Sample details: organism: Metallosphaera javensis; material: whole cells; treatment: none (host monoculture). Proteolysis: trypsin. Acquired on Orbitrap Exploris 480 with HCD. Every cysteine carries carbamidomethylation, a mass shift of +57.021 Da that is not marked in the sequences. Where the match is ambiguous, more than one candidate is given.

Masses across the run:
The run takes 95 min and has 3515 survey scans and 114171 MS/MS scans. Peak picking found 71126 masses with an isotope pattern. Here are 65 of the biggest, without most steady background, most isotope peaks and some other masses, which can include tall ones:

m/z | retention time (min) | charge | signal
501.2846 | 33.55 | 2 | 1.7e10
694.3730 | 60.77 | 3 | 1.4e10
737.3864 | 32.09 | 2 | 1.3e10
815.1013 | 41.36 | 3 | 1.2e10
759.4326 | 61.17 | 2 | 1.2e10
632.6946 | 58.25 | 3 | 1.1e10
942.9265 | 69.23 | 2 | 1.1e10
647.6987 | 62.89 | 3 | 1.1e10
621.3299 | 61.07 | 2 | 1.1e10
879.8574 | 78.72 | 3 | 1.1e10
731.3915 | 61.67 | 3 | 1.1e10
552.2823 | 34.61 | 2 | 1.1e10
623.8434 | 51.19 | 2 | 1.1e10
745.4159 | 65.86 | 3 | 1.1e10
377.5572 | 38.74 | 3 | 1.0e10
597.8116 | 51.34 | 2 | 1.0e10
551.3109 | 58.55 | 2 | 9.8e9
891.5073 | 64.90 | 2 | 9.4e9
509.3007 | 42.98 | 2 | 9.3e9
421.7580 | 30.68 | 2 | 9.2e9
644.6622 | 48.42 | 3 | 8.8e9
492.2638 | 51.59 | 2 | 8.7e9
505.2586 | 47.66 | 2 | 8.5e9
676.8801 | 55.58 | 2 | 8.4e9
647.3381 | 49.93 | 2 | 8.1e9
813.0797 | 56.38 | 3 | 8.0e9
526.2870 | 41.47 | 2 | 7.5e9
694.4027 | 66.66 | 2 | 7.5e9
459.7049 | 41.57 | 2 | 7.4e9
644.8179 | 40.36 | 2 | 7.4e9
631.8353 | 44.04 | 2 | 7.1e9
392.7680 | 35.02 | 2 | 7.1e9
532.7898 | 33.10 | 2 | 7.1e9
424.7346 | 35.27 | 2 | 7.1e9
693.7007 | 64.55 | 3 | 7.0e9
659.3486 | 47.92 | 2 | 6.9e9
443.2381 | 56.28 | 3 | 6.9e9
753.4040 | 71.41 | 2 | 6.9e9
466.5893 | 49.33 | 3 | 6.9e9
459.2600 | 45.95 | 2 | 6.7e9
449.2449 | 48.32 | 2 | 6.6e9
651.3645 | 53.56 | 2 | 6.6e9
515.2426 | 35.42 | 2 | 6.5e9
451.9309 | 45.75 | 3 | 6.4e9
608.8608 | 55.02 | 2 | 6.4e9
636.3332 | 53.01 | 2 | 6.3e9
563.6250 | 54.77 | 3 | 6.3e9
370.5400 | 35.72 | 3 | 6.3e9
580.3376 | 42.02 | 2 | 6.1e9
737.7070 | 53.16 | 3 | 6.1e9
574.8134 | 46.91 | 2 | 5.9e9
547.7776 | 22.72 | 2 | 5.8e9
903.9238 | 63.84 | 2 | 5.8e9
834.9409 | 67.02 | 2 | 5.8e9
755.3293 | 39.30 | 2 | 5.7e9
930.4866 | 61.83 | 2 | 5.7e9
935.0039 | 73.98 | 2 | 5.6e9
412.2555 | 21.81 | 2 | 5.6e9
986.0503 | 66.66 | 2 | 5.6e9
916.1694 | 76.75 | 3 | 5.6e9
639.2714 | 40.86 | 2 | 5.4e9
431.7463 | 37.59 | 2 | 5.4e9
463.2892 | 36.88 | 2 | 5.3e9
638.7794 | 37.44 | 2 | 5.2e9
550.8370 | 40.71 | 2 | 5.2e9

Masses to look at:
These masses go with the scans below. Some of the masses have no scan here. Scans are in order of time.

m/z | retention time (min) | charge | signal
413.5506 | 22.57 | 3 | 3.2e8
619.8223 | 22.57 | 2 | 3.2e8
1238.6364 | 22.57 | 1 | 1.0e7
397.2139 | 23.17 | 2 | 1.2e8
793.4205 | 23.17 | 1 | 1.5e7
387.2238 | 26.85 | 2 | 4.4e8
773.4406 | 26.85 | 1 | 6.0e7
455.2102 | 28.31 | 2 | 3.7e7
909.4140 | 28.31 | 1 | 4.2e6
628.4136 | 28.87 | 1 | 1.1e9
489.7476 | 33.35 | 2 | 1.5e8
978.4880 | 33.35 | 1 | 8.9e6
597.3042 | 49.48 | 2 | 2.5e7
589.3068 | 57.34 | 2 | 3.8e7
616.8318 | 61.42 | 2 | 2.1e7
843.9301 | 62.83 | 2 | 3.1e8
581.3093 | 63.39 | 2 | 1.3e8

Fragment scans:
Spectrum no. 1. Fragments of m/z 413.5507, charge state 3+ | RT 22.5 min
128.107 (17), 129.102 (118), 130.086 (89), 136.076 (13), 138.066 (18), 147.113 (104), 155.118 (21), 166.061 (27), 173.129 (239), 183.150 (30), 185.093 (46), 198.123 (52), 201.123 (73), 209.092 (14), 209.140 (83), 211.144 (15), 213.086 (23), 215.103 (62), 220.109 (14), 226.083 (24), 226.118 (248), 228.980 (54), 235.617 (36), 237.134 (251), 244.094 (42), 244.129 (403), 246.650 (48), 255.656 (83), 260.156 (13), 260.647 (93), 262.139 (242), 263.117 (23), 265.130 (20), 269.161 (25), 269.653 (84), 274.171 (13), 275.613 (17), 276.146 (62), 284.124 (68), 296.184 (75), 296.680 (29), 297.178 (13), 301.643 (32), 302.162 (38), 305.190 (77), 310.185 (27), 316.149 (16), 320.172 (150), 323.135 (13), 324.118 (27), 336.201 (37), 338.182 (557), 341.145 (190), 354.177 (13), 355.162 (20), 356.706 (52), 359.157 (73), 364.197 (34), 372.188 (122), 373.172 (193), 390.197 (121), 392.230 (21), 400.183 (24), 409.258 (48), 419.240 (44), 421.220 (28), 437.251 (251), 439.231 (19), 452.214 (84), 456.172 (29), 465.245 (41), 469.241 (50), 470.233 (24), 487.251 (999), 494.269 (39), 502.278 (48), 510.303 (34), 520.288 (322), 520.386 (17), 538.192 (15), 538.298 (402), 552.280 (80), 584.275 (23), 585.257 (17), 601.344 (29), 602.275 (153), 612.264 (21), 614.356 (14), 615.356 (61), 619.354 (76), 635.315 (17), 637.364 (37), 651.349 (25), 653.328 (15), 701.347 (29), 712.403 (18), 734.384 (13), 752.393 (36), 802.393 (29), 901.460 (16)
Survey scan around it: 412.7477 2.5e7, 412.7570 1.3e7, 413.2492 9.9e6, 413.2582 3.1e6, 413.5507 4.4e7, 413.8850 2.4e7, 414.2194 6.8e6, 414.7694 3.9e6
Call: TVHVTVDPQDK
Confidence: firm
Close rivals: none
Explained peaks: 147.113 [y1+]; 262.139 [y2+]; 390.197 [y3+]; 487.251 [y4+]; 244.129 [y4++]; 602.275 [y5+]; 301.643 [y5++]; 701.347 [y6+]; 802.393 [y7+]; 901.460 [y8+]; 201.123 [b2+]; 338.182 [b3+]; 437.251 [b4+]; 538.298 [b5+]; 269.653 [b5++]; 637.364 [b6+]; 752.393 [b7+]; 129.102 [y1-H2O+]; 130.086 [y1-NH3+]; 372.188 [y3-H2O+]; 373.172 [y3-NH3+]; 469.241 [y4-H2O+]; 235.617 [y4-NH3++]; 585.257 [y5-NH3+]; 320.172 [b3-H2O+]; 419.240 [b4-H2O+]; 520.288 [b5-H2O+]; 260.647 [b5-H2O++]; 619.354 [b6-H2O+]; 734.384 [b7-H2O+]; 173.129 [a2+]; 310.185 [a3+]; 409.258 [a4+]; 510.303 [a5+]; 185.093 [int(DP-CO)]; 198.123 [int(PQ-CO)]; 209.140 [int(VH-CO)]; 213.086 [int(DP)]; 215.103 [int(VD)]; 226.118 [int(PQ)]; 237.134 [int(VH)]; 244.094 [int(QD)]; 316.149 [int(TVD)]; 336.201 [int(VHV)]; 341.145 [int(DPQ)]; 456.172 [int(DPQD)]

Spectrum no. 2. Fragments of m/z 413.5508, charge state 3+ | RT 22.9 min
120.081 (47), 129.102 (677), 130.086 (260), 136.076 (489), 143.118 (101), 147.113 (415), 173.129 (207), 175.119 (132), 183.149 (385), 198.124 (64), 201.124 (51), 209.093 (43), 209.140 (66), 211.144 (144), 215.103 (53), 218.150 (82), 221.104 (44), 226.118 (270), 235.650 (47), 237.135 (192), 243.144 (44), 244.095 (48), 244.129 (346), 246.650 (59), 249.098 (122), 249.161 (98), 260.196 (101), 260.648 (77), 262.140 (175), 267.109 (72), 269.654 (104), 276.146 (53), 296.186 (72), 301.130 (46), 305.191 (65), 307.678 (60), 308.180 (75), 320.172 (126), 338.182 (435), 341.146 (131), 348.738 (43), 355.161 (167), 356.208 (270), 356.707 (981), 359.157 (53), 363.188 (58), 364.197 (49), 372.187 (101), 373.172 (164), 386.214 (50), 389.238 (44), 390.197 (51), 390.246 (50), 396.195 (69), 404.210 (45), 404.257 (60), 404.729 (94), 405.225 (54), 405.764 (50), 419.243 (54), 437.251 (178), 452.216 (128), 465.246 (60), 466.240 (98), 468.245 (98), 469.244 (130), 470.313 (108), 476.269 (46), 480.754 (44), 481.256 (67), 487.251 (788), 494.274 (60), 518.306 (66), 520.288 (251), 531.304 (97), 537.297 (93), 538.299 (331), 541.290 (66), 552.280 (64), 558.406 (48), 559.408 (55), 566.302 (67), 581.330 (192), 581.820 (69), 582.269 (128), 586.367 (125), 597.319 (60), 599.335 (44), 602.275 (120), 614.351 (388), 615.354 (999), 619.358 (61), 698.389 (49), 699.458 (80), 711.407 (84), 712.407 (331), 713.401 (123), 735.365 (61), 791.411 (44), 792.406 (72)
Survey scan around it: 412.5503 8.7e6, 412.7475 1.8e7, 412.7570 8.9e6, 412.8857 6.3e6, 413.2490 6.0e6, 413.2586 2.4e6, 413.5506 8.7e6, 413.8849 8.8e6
Same precursor as scan 1 and at about the same time. The peaks in common include that scan's b5+, b5++, y1+, y2+, y3+, y4+, y4++ and y5+.
Call: TVHVTVDPQDK
Confidence: firm
Close rivals: none
Explained peaks: 147.113 [y1+]; 262.140 [y2+]; 390.197 [y3+]; 487.251 [y4+]; 244.129 [y4++]; 602.275 [y5+]; 201.124 [b2+]; 338.182 [b3+]; 437.251 [b4+]; 538.299 [b5+]; 269.654 [b5++]; 129.102 [y1-H2O+]; 130.086 [y1-NH3+]; 372.187 [y3-H2O+]; 373.172 [y3-NH3+]; 469.244 [y4-H2O+]; 320.172 [b3-H2O+]; 419.243 [b4-H2O+]; 520.288 [b5-H2O+]; 260.648 [b5-H2O++]; 619.358 [b6-H2O+]; 173.129 [a2+]; 341.146 [int(DPQ)]

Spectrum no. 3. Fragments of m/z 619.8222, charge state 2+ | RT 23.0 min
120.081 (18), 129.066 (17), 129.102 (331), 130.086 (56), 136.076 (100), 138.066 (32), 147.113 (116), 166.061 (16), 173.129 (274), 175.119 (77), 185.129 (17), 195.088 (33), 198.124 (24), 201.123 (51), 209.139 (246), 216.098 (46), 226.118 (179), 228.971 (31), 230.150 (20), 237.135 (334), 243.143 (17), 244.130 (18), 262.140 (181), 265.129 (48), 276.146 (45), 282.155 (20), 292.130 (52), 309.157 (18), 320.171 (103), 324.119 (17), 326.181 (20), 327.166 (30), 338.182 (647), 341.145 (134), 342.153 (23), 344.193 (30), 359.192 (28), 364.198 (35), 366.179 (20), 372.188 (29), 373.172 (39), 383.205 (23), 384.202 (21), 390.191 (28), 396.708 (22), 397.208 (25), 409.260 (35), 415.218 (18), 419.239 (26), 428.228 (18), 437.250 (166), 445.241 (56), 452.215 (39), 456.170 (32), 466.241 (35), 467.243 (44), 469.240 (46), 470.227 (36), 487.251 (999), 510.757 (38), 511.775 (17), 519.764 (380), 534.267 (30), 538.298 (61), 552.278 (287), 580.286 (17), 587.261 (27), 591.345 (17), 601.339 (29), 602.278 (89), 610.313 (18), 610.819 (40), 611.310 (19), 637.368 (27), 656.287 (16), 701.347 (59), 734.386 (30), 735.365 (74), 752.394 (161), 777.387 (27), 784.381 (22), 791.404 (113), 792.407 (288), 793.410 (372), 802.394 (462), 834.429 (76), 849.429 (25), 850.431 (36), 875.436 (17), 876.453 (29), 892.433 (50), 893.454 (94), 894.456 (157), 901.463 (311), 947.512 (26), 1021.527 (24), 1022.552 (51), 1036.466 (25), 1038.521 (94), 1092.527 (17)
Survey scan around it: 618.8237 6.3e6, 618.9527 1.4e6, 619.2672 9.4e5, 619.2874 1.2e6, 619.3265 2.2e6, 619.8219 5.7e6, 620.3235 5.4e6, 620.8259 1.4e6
Same neutral mass as scan 1, in a different charge state and at about the same time. Recurring here: that scan's b7+, y1+, y2+, y4+, y5+, y6+, y7+ and y8+.
Call: TVHVTVDPQDK
Confidence: firm
Close rivals: none
Explained peaks: 147.113 [y1+]; 262.140 [y2+]; 487.251 [y4+]; 602.278 [y5+]; 701.347 [y6+]; 802.394 [y7+]; 901.463 [y8+]; 1038.521 [y9+]; 519.764 [y9++]; 201.123 [b2+]; 338.182 [b3+]; 437.250 [b4+]; 538.298 [b5+]; 637.368 [b6+]; 752.394 [b7+]; 1092.527 [b10+]; 129.102 [y1-H2O+]; 130.086 [y1-NH3+]; 244.130 [y2-H2O+]; 372.188 [y3-H2O+]; 373.172 [y3-NH3+]; 469.240 [y4-H2O+]; 470.227 [y4-NH3+]; 784.381 [y7-H2O+]; 510.757 [y9-H2O++]; 320.171 [b3-H2O+]; 419.239 [b4-H2O+]; 734.386 [b7-H2O+]; 173.129 [a2+]; 610.819 [p-H2O++]; 611.310 [p-NH3++]; 198.124 [int(PQ-CO)]; 209.139 [int(VH-CO)]; 226.118 [int(PQ)]; 237.135 [int(VH)]; 341.145 [int(DPQ)]; 415.218 [int(VTVD)]; 456.170 [int(DPQD)]
Further peaks fit a co-eluting peptide: TNKTPLDQYR [z=2] - 175.119 [y1+]; 216.098 [b2+]; 344.193 [b3+]; 445.241 [b4+]; 466.241 [y3+]; 791.404 [y6+]

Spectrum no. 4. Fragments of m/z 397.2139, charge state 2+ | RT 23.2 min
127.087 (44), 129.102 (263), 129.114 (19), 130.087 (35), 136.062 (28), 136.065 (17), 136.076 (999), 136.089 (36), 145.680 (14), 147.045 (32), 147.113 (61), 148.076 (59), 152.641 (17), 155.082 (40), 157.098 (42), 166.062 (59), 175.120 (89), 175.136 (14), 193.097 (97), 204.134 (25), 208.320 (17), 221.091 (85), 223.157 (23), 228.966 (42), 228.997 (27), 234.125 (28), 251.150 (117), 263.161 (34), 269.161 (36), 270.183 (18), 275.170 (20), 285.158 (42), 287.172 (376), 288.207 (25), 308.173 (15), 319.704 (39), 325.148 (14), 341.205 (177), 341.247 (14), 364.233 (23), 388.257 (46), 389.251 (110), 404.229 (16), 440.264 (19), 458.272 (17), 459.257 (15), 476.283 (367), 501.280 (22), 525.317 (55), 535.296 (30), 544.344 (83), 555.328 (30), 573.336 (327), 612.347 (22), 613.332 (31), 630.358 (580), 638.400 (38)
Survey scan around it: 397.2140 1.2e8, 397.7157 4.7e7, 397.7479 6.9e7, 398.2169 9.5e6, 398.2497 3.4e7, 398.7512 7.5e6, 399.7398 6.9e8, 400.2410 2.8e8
Call: YGPSTLR
Confidence: firm
Close rivals: none
Explained peaks: 175.120 [y1+]; 288.207 [y2+]; 389.251 [y3+]; 476.283 [y4+]; 573.336 [y5+]; 287.172 [y5++]; 630.358 [y6+]; 221.091 [b2+]; 458.272 [y4-H2O+]; 459.257 [y4-NH3+]; 555.328 [y5-H2O+]; 612.347 [y6-H2O+]; 613.332 [y6-NH3+]; 193.097 [a2+]; 127.087 [int(GP-CO)]; 155.082 [int(GP)]; 129.114 [immonium R]; 136.076 [immonium Y]

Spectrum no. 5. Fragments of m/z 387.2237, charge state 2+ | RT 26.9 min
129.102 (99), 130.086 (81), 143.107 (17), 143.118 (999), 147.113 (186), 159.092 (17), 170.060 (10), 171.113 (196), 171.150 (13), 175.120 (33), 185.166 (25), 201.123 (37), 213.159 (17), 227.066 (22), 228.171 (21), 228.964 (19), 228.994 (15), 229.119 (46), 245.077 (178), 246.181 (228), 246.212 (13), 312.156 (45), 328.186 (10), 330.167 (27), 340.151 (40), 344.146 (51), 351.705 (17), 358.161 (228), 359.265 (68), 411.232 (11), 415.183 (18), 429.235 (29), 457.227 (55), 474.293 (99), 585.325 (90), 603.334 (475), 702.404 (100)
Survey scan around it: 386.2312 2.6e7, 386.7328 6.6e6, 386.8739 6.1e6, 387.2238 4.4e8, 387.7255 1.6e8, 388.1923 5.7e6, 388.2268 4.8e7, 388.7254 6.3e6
Call: AVEDIVK
Confidence: firm
Close rivals: none
Explained peaks: 147.113 [y1+]; 246.181 [y2+]; 359.265 [y3+]; 474.293 [y4+]; 603.334 [y5+]; 702.404 [y6+]; 351.705 [y6++]; 171.113 [b2+]; 415.183 [b4+]; 129.102 [y1-H2O+]; 130.086 [y1-NH3+]; 228.171 [y2-H2O+]; 585.325 [y5-H2O+]; 143.118 [a2+]; 185.166 [int(IV-CO)]; 201.123 [int(VE-CO)]; 213.159 [int(IV)]; 227.066 [int(ED-H2O)]; 229.119 [int(VE)]; 245.077 [int(ED)]; 328.186 [int(DIV)]; 340.151 [int(EDI-H2O)]; 344.146 [int(VED)]; 358.161 [int(EDI)]; 457.227 [int(VEDI)]

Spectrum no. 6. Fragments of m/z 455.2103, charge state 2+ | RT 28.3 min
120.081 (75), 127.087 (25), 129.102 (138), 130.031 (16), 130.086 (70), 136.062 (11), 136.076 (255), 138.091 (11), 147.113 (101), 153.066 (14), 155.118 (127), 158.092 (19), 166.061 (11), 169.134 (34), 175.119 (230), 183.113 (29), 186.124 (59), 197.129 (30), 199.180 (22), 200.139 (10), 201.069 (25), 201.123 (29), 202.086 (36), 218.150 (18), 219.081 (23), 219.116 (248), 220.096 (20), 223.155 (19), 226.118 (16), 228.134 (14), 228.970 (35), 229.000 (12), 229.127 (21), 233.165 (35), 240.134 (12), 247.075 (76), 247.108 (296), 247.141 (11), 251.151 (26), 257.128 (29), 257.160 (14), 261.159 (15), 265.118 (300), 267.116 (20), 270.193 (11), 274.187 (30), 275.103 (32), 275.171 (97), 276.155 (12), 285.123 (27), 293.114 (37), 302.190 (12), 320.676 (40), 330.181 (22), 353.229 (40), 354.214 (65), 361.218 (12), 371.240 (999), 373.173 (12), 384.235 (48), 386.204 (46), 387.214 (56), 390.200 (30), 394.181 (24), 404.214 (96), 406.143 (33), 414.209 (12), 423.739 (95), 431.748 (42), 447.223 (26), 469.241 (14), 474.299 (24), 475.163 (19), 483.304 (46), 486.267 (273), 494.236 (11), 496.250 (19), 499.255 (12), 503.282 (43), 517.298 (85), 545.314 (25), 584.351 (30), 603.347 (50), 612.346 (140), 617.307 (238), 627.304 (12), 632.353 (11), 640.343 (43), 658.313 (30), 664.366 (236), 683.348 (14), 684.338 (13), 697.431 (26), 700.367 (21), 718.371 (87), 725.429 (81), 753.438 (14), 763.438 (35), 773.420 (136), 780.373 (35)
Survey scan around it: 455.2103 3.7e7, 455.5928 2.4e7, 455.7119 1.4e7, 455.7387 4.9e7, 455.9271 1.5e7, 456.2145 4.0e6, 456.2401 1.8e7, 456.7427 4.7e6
Call: EYMDPVR
Confidence: firm
Close rivals: none
Explained peaks: 175.119 [y1+]; 274.187 [y2+]; 371.240 [y3+]; 486.267 [y4+]; 617.307 [y5+]; 780.373 [y6+]; 293.114 [b2+]; 158.092 [y1-NH3+]; 257.160 [y2-NH3+]; 353.229 [y3-H2O+]; 354.214 [y3-NH3+]; 469.241 [y4-NH3+]; 275.103 [b2-H2O+]; 406.143 [b3-H2O+]; 265.118 [a2+]; 169.134 [int(PV-CO)]; 197.129 [int(PV)]; 219.081 [int(MD-CO)]; 247.075 [int(MD)]; 136.076 [immonium Y]
Further peaks fit a co-eluting peptide: M(ox)VFIEGAK [z=2] - 147.113 [y1+]; 218.150 [y2+]; 275.171 [y3+]; 394.181 [b3+]; 404.214 [y4+]; 517.298 [y5+]; 664.366 [y6+]; 763.438 [y7+]

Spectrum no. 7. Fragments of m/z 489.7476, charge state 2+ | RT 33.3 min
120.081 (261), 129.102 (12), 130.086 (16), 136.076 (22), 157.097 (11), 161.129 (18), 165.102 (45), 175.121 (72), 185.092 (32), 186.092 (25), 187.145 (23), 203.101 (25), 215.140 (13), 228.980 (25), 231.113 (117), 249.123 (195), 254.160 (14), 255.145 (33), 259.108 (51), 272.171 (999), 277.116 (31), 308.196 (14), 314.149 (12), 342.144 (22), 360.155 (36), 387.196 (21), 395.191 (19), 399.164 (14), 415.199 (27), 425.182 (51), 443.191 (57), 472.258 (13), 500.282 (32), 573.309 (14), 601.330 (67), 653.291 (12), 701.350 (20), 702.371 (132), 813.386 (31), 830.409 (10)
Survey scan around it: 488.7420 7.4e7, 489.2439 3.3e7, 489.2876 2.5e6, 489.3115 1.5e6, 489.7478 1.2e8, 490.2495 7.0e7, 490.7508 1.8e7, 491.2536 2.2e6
Call: EFTTIDPR
Confidence: firm
Close rivals: none
Explained peaks: 175.121 [y1+]; 272.171 [y2+]; 387.196 [y3+]; 500.282 [y4+]; 601.330 [y5+]; 702.371 [y6+]; 277.116 [b2+]; 254.160 [y2-H2O+]; 255.145 [y2-NH3+]; 259.108 [b2-H2O+]; 360.155 [b3-H2O+]; 249.123 [a2+]; 185.092 [int(TT-H2O)]; 187.145 [int(TI-CO)]; 203.101 [int(TT)]; 215.140 [int(TI)]; 120.081 [immonium F]

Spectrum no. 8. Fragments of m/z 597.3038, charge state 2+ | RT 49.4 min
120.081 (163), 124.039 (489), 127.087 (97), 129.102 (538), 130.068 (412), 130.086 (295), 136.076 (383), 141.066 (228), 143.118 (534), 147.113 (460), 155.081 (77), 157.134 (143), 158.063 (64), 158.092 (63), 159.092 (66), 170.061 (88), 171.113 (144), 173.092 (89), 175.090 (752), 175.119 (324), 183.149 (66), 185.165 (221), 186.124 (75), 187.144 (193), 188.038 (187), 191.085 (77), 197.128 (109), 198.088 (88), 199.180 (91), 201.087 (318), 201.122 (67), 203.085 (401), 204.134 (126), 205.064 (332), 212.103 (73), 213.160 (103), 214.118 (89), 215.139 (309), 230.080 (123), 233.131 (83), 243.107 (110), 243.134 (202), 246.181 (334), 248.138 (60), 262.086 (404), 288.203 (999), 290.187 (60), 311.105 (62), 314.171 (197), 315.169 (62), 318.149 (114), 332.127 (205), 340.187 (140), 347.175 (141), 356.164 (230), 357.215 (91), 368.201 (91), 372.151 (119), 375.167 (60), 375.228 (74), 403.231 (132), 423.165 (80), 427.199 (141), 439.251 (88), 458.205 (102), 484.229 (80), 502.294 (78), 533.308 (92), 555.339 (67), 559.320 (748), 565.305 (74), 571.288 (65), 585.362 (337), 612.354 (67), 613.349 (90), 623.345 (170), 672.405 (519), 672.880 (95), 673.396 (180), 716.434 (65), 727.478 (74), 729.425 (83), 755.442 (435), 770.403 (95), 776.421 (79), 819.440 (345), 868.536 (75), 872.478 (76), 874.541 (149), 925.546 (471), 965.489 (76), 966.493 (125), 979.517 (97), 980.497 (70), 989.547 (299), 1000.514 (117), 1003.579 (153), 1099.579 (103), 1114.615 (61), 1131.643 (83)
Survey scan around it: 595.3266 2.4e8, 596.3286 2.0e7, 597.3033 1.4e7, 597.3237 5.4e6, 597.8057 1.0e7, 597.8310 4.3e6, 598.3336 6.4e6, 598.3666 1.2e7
Call: GM(ox)GLM(ox)IGVDLR
Confidence: firm
Close rivals: none
Explained peaks: 175.119 [y1+]; 288.203 [y2+]; 403.231 [y3+]; 502.294 [y4+]; 559.320 [y5+]; 672.405 [y6+]; 819.440 [y7+]; 989.547 [y9+]; 205.064 [b2+]; 262.086 [b3+]; 375.167 [b4+]; 158.092 [y1-NH3+]; 755.442 [y7-CH4SO+]; 925.546 [y9-CH4SO+]; 141.066 [b2-CH4SO+]; 198.088 [b3-CH4SO+]; 458.205 [b5-CH4SO+]; 571.288 [b6-CH4SO+]; 347.175 [a4+]; 565.305 [p-CH4SO++]; 318.149 [int(M(ox)GL)]

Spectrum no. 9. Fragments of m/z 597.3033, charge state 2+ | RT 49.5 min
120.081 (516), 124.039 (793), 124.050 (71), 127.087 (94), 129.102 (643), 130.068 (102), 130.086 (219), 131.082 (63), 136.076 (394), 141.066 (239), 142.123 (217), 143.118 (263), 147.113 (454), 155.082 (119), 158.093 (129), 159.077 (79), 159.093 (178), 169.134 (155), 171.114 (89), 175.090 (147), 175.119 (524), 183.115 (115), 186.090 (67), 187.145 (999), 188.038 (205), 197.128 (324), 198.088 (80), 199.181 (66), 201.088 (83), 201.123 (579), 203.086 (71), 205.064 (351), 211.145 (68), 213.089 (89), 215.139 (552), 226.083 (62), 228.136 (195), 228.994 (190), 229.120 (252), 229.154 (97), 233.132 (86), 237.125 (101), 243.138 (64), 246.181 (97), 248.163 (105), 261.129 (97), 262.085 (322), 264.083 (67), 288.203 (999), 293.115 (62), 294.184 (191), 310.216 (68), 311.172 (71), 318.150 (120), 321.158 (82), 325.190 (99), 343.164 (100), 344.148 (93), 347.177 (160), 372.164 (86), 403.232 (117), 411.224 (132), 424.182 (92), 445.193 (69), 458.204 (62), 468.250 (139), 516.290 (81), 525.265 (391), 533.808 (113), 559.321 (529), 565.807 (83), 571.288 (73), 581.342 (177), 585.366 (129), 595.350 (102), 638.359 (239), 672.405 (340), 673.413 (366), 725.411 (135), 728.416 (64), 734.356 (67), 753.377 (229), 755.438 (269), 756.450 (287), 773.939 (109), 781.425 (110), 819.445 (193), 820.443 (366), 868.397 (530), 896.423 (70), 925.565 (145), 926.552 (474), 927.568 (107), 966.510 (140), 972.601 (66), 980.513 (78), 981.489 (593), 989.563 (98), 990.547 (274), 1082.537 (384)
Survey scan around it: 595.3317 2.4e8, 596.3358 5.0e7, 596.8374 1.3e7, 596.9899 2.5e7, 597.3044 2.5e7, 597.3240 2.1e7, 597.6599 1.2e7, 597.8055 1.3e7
Same precursor as scan 8 and at about the same time. Recurring here: that scan's b3+, y1+, y2+, y3+, y5+, y6+, y7+ and y9+.
Call: GM(ox)GLM(ox)IGVDLR
Confidence: firm
Close rivals: none
Explained peaks: 175.119 [y1+]; 288.203 [y2+]; 403.232 [y3+]; 559.321 [y5+]; 672.405 [y6+]; 819.445 [y7+]; 989.563 [y9+]; 205.064 [b2+]; 262.085 [b3+]; 158.093 [y1-NH3+]; 755.438 [y7-CH4SO+]; 141.066 [b2-CH4SO+]; 198.088 [b3-CH4SO+]; 311.172 [b4-CH4SO+]; 458.204 [b5-CH4SO+]; 571.288 [b6-CH4SO+]

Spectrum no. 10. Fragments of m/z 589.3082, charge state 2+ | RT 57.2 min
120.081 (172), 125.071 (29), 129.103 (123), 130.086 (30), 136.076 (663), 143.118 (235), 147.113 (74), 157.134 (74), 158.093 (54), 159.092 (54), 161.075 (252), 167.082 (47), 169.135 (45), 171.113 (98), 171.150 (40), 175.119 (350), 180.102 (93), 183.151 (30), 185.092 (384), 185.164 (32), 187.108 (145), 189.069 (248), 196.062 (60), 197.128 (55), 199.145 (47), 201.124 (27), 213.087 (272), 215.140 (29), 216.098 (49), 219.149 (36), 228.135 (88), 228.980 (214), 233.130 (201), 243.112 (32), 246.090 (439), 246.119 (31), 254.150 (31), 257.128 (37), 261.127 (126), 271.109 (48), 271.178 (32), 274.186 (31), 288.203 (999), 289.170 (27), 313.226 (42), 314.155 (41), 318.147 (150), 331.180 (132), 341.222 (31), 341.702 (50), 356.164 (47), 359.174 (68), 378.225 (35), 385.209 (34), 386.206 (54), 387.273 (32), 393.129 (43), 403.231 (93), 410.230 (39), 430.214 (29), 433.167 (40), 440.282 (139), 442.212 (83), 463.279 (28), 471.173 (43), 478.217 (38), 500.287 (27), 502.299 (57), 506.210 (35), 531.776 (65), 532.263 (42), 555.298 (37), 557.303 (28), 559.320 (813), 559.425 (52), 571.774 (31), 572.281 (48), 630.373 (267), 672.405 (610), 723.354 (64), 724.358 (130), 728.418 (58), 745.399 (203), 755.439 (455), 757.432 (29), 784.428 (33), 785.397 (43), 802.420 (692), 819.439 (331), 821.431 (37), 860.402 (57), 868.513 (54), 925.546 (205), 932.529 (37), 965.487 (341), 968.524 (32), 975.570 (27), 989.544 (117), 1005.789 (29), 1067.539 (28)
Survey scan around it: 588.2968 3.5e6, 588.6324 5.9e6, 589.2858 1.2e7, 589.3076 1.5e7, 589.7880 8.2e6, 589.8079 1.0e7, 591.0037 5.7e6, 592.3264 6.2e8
Against scan 9, the neutral mass is about 15.99 Da lighter. The peaks in common include scan 9's y1+, y2+, y3+, y5+, y6+, y7+ and y9+. Moved by the same mass: scan 9's b2+ to 189.069, b3+ to 246.090.
Call: GMGLM(ox)IGVDLR
Confidence: firm
Close rivals: none
Explained peaks: 175.119 [y1+]; 288.203 [y2+]; 403.231 [y3+]; 502.299 [y4+]; 559.320 [y5+]; 672.405 [y6+]; 819.439 [y7+]; 932.529 [y8+]; 989.544 [y9+]; 189.069 [b2+]; 246.090 [b3+]; 359.174 [b4+]; 506.210 [b5+]; 158.093 [y1-NH3+]; 271.178 [y2-NH3+]; 386.206 [y3-NH3+]; 755.439 [y7-CH4SO+]; 802.420 [y7-NH3+]; 925.546 [y9-CH4SO+]; 442.212 [b5-CH4SO+]; 555.298 [b6-CH4SO+]; 161.075 [a2+]; 331.180 [a4+]; 478.217 [a5+]; 143.118 [int(GL-CO)]; 171.113 [int(GL)]; 233.130 [int(LM(ox)-CO)]; 261.127 [int(LM(ox))]; 318.147 [int(GLM(ox))]; 385.209 [int(IGVD)]

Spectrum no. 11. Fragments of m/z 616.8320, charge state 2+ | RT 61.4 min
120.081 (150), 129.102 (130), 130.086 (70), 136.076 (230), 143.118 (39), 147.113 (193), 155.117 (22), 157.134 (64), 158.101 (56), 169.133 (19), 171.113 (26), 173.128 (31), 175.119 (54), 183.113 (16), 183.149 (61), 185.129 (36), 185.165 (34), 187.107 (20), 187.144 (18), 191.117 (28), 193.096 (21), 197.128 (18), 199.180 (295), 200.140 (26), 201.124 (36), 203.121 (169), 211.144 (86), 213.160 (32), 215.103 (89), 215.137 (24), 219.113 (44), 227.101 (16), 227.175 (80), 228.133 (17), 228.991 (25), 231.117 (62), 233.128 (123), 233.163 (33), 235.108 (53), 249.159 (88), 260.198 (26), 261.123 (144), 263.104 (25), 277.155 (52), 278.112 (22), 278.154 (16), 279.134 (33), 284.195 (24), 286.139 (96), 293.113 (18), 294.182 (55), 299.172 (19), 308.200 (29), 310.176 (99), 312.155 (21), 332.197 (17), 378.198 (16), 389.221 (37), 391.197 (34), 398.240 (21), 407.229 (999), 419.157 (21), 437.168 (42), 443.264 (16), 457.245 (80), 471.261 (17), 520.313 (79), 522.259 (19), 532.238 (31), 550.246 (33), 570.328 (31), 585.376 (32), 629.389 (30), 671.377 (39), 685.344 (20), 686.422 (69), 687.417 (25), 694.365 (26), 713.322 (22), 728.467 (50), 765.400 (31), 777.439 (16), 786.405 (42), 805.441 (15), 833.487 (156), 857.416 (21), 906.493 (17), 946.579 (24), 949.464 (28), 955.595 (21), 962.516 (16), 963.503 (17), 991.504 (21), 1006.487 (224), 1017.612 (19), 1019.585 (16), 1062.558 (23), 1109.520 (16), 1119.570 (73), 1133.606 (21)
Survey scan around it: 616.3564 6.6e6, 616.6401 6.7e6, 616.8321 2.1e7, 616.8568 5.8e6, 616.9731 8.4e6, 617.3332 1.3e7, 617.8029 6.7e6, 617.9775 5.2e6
Call: ILGYDTLYFK
Confidence: firm
Close rivals: none
Explained peaks: 147.113 [y1+]; 294.182 [y2+]; 457.245 [y3+]; 570.328 [y4+]; 671.377 [y5+]; 786.405 [y6+]; 949.464 [y7+]; 1006.487 [y8+]; 1119.570 [y9+]; 227.175 [b2+]; 284.195 [b3+]; 129.102 [y1-H2O+]; 130.086 [y1-NH3+]; 277.155 [y2-NH3+]; 199.180 [a2+]; 437.168 [int(GYDT)]; 120.081 [immonium F]; 136.076 [immonium Y]

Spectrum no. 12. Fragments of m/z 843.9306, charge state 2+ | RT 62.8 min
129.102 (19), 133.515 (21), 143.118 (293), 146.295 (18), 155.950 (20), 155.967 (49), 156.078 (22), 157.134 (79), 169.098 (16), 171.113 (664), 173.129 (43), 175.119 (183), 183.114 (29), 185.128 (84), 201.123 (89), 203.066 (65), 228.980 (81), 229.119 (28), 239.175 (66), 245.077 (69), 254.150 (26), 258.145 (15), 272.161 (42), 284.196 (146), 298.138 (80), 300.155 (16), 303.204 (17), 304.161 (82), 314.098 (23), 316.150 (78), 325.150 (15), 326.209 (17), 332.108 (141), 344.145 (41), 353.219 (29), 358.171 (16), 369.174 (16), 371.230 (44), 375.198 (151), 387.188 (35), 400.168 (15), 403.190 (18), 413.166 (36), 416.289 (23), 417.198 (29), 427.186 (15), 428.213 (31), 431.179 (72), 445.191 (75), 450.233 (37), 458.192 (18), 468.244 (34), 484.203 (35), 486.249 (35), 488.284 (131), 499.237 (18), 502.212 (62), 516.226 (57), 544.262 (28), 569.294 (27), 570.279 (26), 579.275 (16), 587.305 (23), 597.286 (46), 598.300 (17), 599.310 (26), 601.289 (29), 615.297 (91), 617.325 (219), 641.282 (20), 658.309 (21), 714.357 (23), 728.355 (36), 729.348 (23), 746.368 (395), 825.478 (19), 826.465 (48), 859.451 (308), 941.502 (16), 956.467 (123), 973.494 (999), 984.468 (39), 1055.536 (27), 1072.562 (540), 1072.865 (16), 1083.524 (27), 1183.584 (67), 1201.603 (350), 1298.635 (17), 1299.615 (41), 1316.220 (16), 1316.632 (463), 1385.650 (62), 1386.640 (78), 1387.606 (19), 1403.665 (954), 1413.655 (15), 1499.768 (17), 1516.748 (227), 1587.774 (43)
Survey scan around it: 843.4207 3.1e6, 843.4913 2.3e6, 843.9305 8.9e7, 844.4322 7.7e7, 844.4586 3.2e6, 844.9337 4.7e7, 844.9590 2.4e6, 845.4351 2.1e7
Call: VALSDEVNLEELAER
Confidence: firm
Close rivals: none
Explained peaks: 175.119 [y1+]; 304.161 [y2+]; 375.198 [y3+]; 488.284 [y4+]; 617.325 [y5+]; 746.368 [y6+]; 859.451 [y7+]; 973.494 [y8+]; 1072.562 [y9+]; 1201.603 [y10+]; 1316.632 [y11+]; 1403.665 [y12+]; 1516.748 [y13+]; 1587.774 [y14+]; 171.113 [b2+]; 284.196 [b3+]; 371.230 [b4+]; 615.297 [b6+]; 941.502 [b9+]; 358.171 [y3-NH3+]; 599.310 [y5-H2O+]; 728.355 [y6-H2O+]; 729.348 [y6-NH3+]; 956.467 [y8-NH3+]; 1055.536 [y9-NH3+]; 1183.584 [y10-H2O+]; 1299.615 [y11-NH3+]; 1385.650 [y12-H2O+]; 1386.640 [y12-NH3+]; 353.219 [b4-H2O+]; 468.244 [b5-H2O+]; 597.286 [b6-H2O+]; 143.118 [a2+]; 587.305 [a6+]; 157.134 [int(AL-CO)]; 173.129 [int(LS-CO)]; 183.114 [int(LS-H2O)]; 185.128 [int(AL)]; 201.123 [int(LS)]; 203.066 [int(SD)]; 229.119 [int(EV)]; 245.077 [int(DE)]; 254.150 [int(ALS-H2O)]; 272.161 [int(ALS)]; 298.138 [int(LSD-H2O)]; 314.098 [int(SDE-H2O)]; 316.150 [int(LSD)]; 332.108 [int(SDE)]; 344.145 [int(DEV)]; 387.188 [int(ALSD)]; 431.179 [int(SDEV)]; 445.191 [int(LSDE)]

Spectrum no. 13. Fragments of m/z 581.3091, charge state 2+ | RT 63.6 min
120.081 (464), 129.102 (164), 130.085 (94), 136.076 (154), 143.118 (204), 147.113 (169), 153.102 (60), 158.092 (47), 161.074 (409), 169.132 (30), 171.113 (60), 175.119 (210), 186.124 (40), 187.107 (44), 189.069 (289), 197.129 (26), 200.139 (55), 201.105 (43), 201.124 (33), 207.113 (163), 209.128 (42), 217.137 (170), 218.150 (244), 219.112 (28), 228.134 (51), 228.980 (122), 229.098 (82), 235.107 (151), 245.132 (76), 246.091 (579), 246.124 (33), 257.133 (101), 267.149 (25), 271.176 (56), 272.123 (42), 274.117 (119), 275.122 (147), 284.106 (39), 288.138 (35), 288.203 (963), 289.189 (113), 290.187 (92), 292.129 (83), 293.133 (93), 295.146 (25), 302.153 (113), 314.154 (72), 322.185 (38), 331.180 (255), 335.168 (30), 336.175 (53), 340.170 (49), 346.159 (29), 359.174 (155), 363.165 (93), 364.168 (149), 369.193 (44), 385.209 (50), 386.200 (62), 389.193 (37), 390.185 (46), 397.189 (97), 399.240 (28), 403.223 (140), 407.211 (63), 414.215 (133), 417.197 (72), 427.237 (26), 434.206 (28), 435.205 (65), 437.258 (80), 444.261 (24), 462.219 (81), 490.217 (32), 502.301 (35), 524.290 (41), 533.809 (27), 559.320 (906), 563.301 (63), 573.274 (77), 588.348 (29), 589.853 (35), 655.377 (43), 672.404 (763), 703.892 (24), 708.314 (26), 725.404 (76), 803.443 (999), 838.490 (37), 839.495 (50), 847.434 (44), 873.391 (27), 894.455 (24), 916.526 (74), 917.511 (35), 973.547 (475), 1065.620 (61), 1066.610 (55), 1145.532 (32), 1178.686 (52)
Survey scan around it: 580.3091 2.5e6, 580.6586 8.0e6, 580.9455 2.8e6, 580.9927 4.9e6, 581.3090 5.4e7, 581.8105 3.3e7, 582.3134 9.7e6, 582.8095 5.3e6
Compared with scan 10, this peptide measures about 16.00 Da lighter. Shared peaks include scan 10's b2+, b3+, b4+, y1+, y2+, y4+, y5+ and y6+. Moved by the same mass: scan 10's b5+ to 490.217, y7+ to 803.443, y8+ to 916.526, y9+ to 973.547.
Call: GMGLMIGVDLR
Confidence: firm
Close rivals: none
Explained peaks: 175.119 [y1+]; 288.203 [y2+]; 502.301 [y4+]; 559.320 [y5+]; 672.404 [y6+]; 803.443 [y7+]; 916.526 [y8+]; 973.547 [y9+]; 189.069 [b2+]; 246.091 [b3+]; 359.174 [b4+]; 490.217 [b5+]; 158.092 [y1-NH3+]; 271.176 [y2-NH3+]; 386.200 [y3-NH3+]; 655.377 [y6-NH3+]; 161.074 [a2+]; 331.180 [a4+]; 462.219 [a5+]; 143.118 [int(GL-CO)]; 171.113 [int(GL)]; 217.137 [int(LM-CO)]; 245.132 [int(LM)]; 272.123 [int(GVD)]; 302.153 [int(MGL)]; 385.209 [int(IGVD)]

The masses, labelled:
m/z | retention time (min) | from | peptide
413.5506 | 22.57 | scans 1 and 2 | TVHVTVDPQDK
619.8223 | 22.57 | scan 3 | TVHVTVDPQDK
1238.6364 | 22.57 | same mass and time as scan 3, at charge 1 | TVHVTVDPQDK
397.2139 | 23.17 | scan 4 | YGPSTLR
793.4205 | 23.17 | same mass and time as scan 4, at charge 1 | YGPSTLR
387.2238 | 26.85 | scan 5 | AVEDIVK
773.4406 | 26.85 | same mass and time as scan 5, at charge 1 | AVEDIVK
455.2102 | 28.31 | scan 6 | EYMDPVR
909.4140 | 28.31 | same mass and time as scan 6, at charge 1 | EYMDPVR
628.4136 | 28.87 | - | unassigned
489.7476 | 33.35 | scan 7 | EFTTIDPR
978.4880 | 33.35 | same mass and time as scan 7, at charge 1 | EFTTIDPR
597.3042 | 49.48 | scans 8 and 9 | GM(ox)GLM(ox)IGVDLR
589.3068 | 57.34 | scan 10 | GMGLM(ox)IGVDLR
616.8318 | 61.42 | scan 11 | ILGYDTLYFK
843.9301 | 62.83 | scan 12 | VALSDEVNLEELAER
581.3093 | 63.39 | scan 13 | GMGLMIGVDLR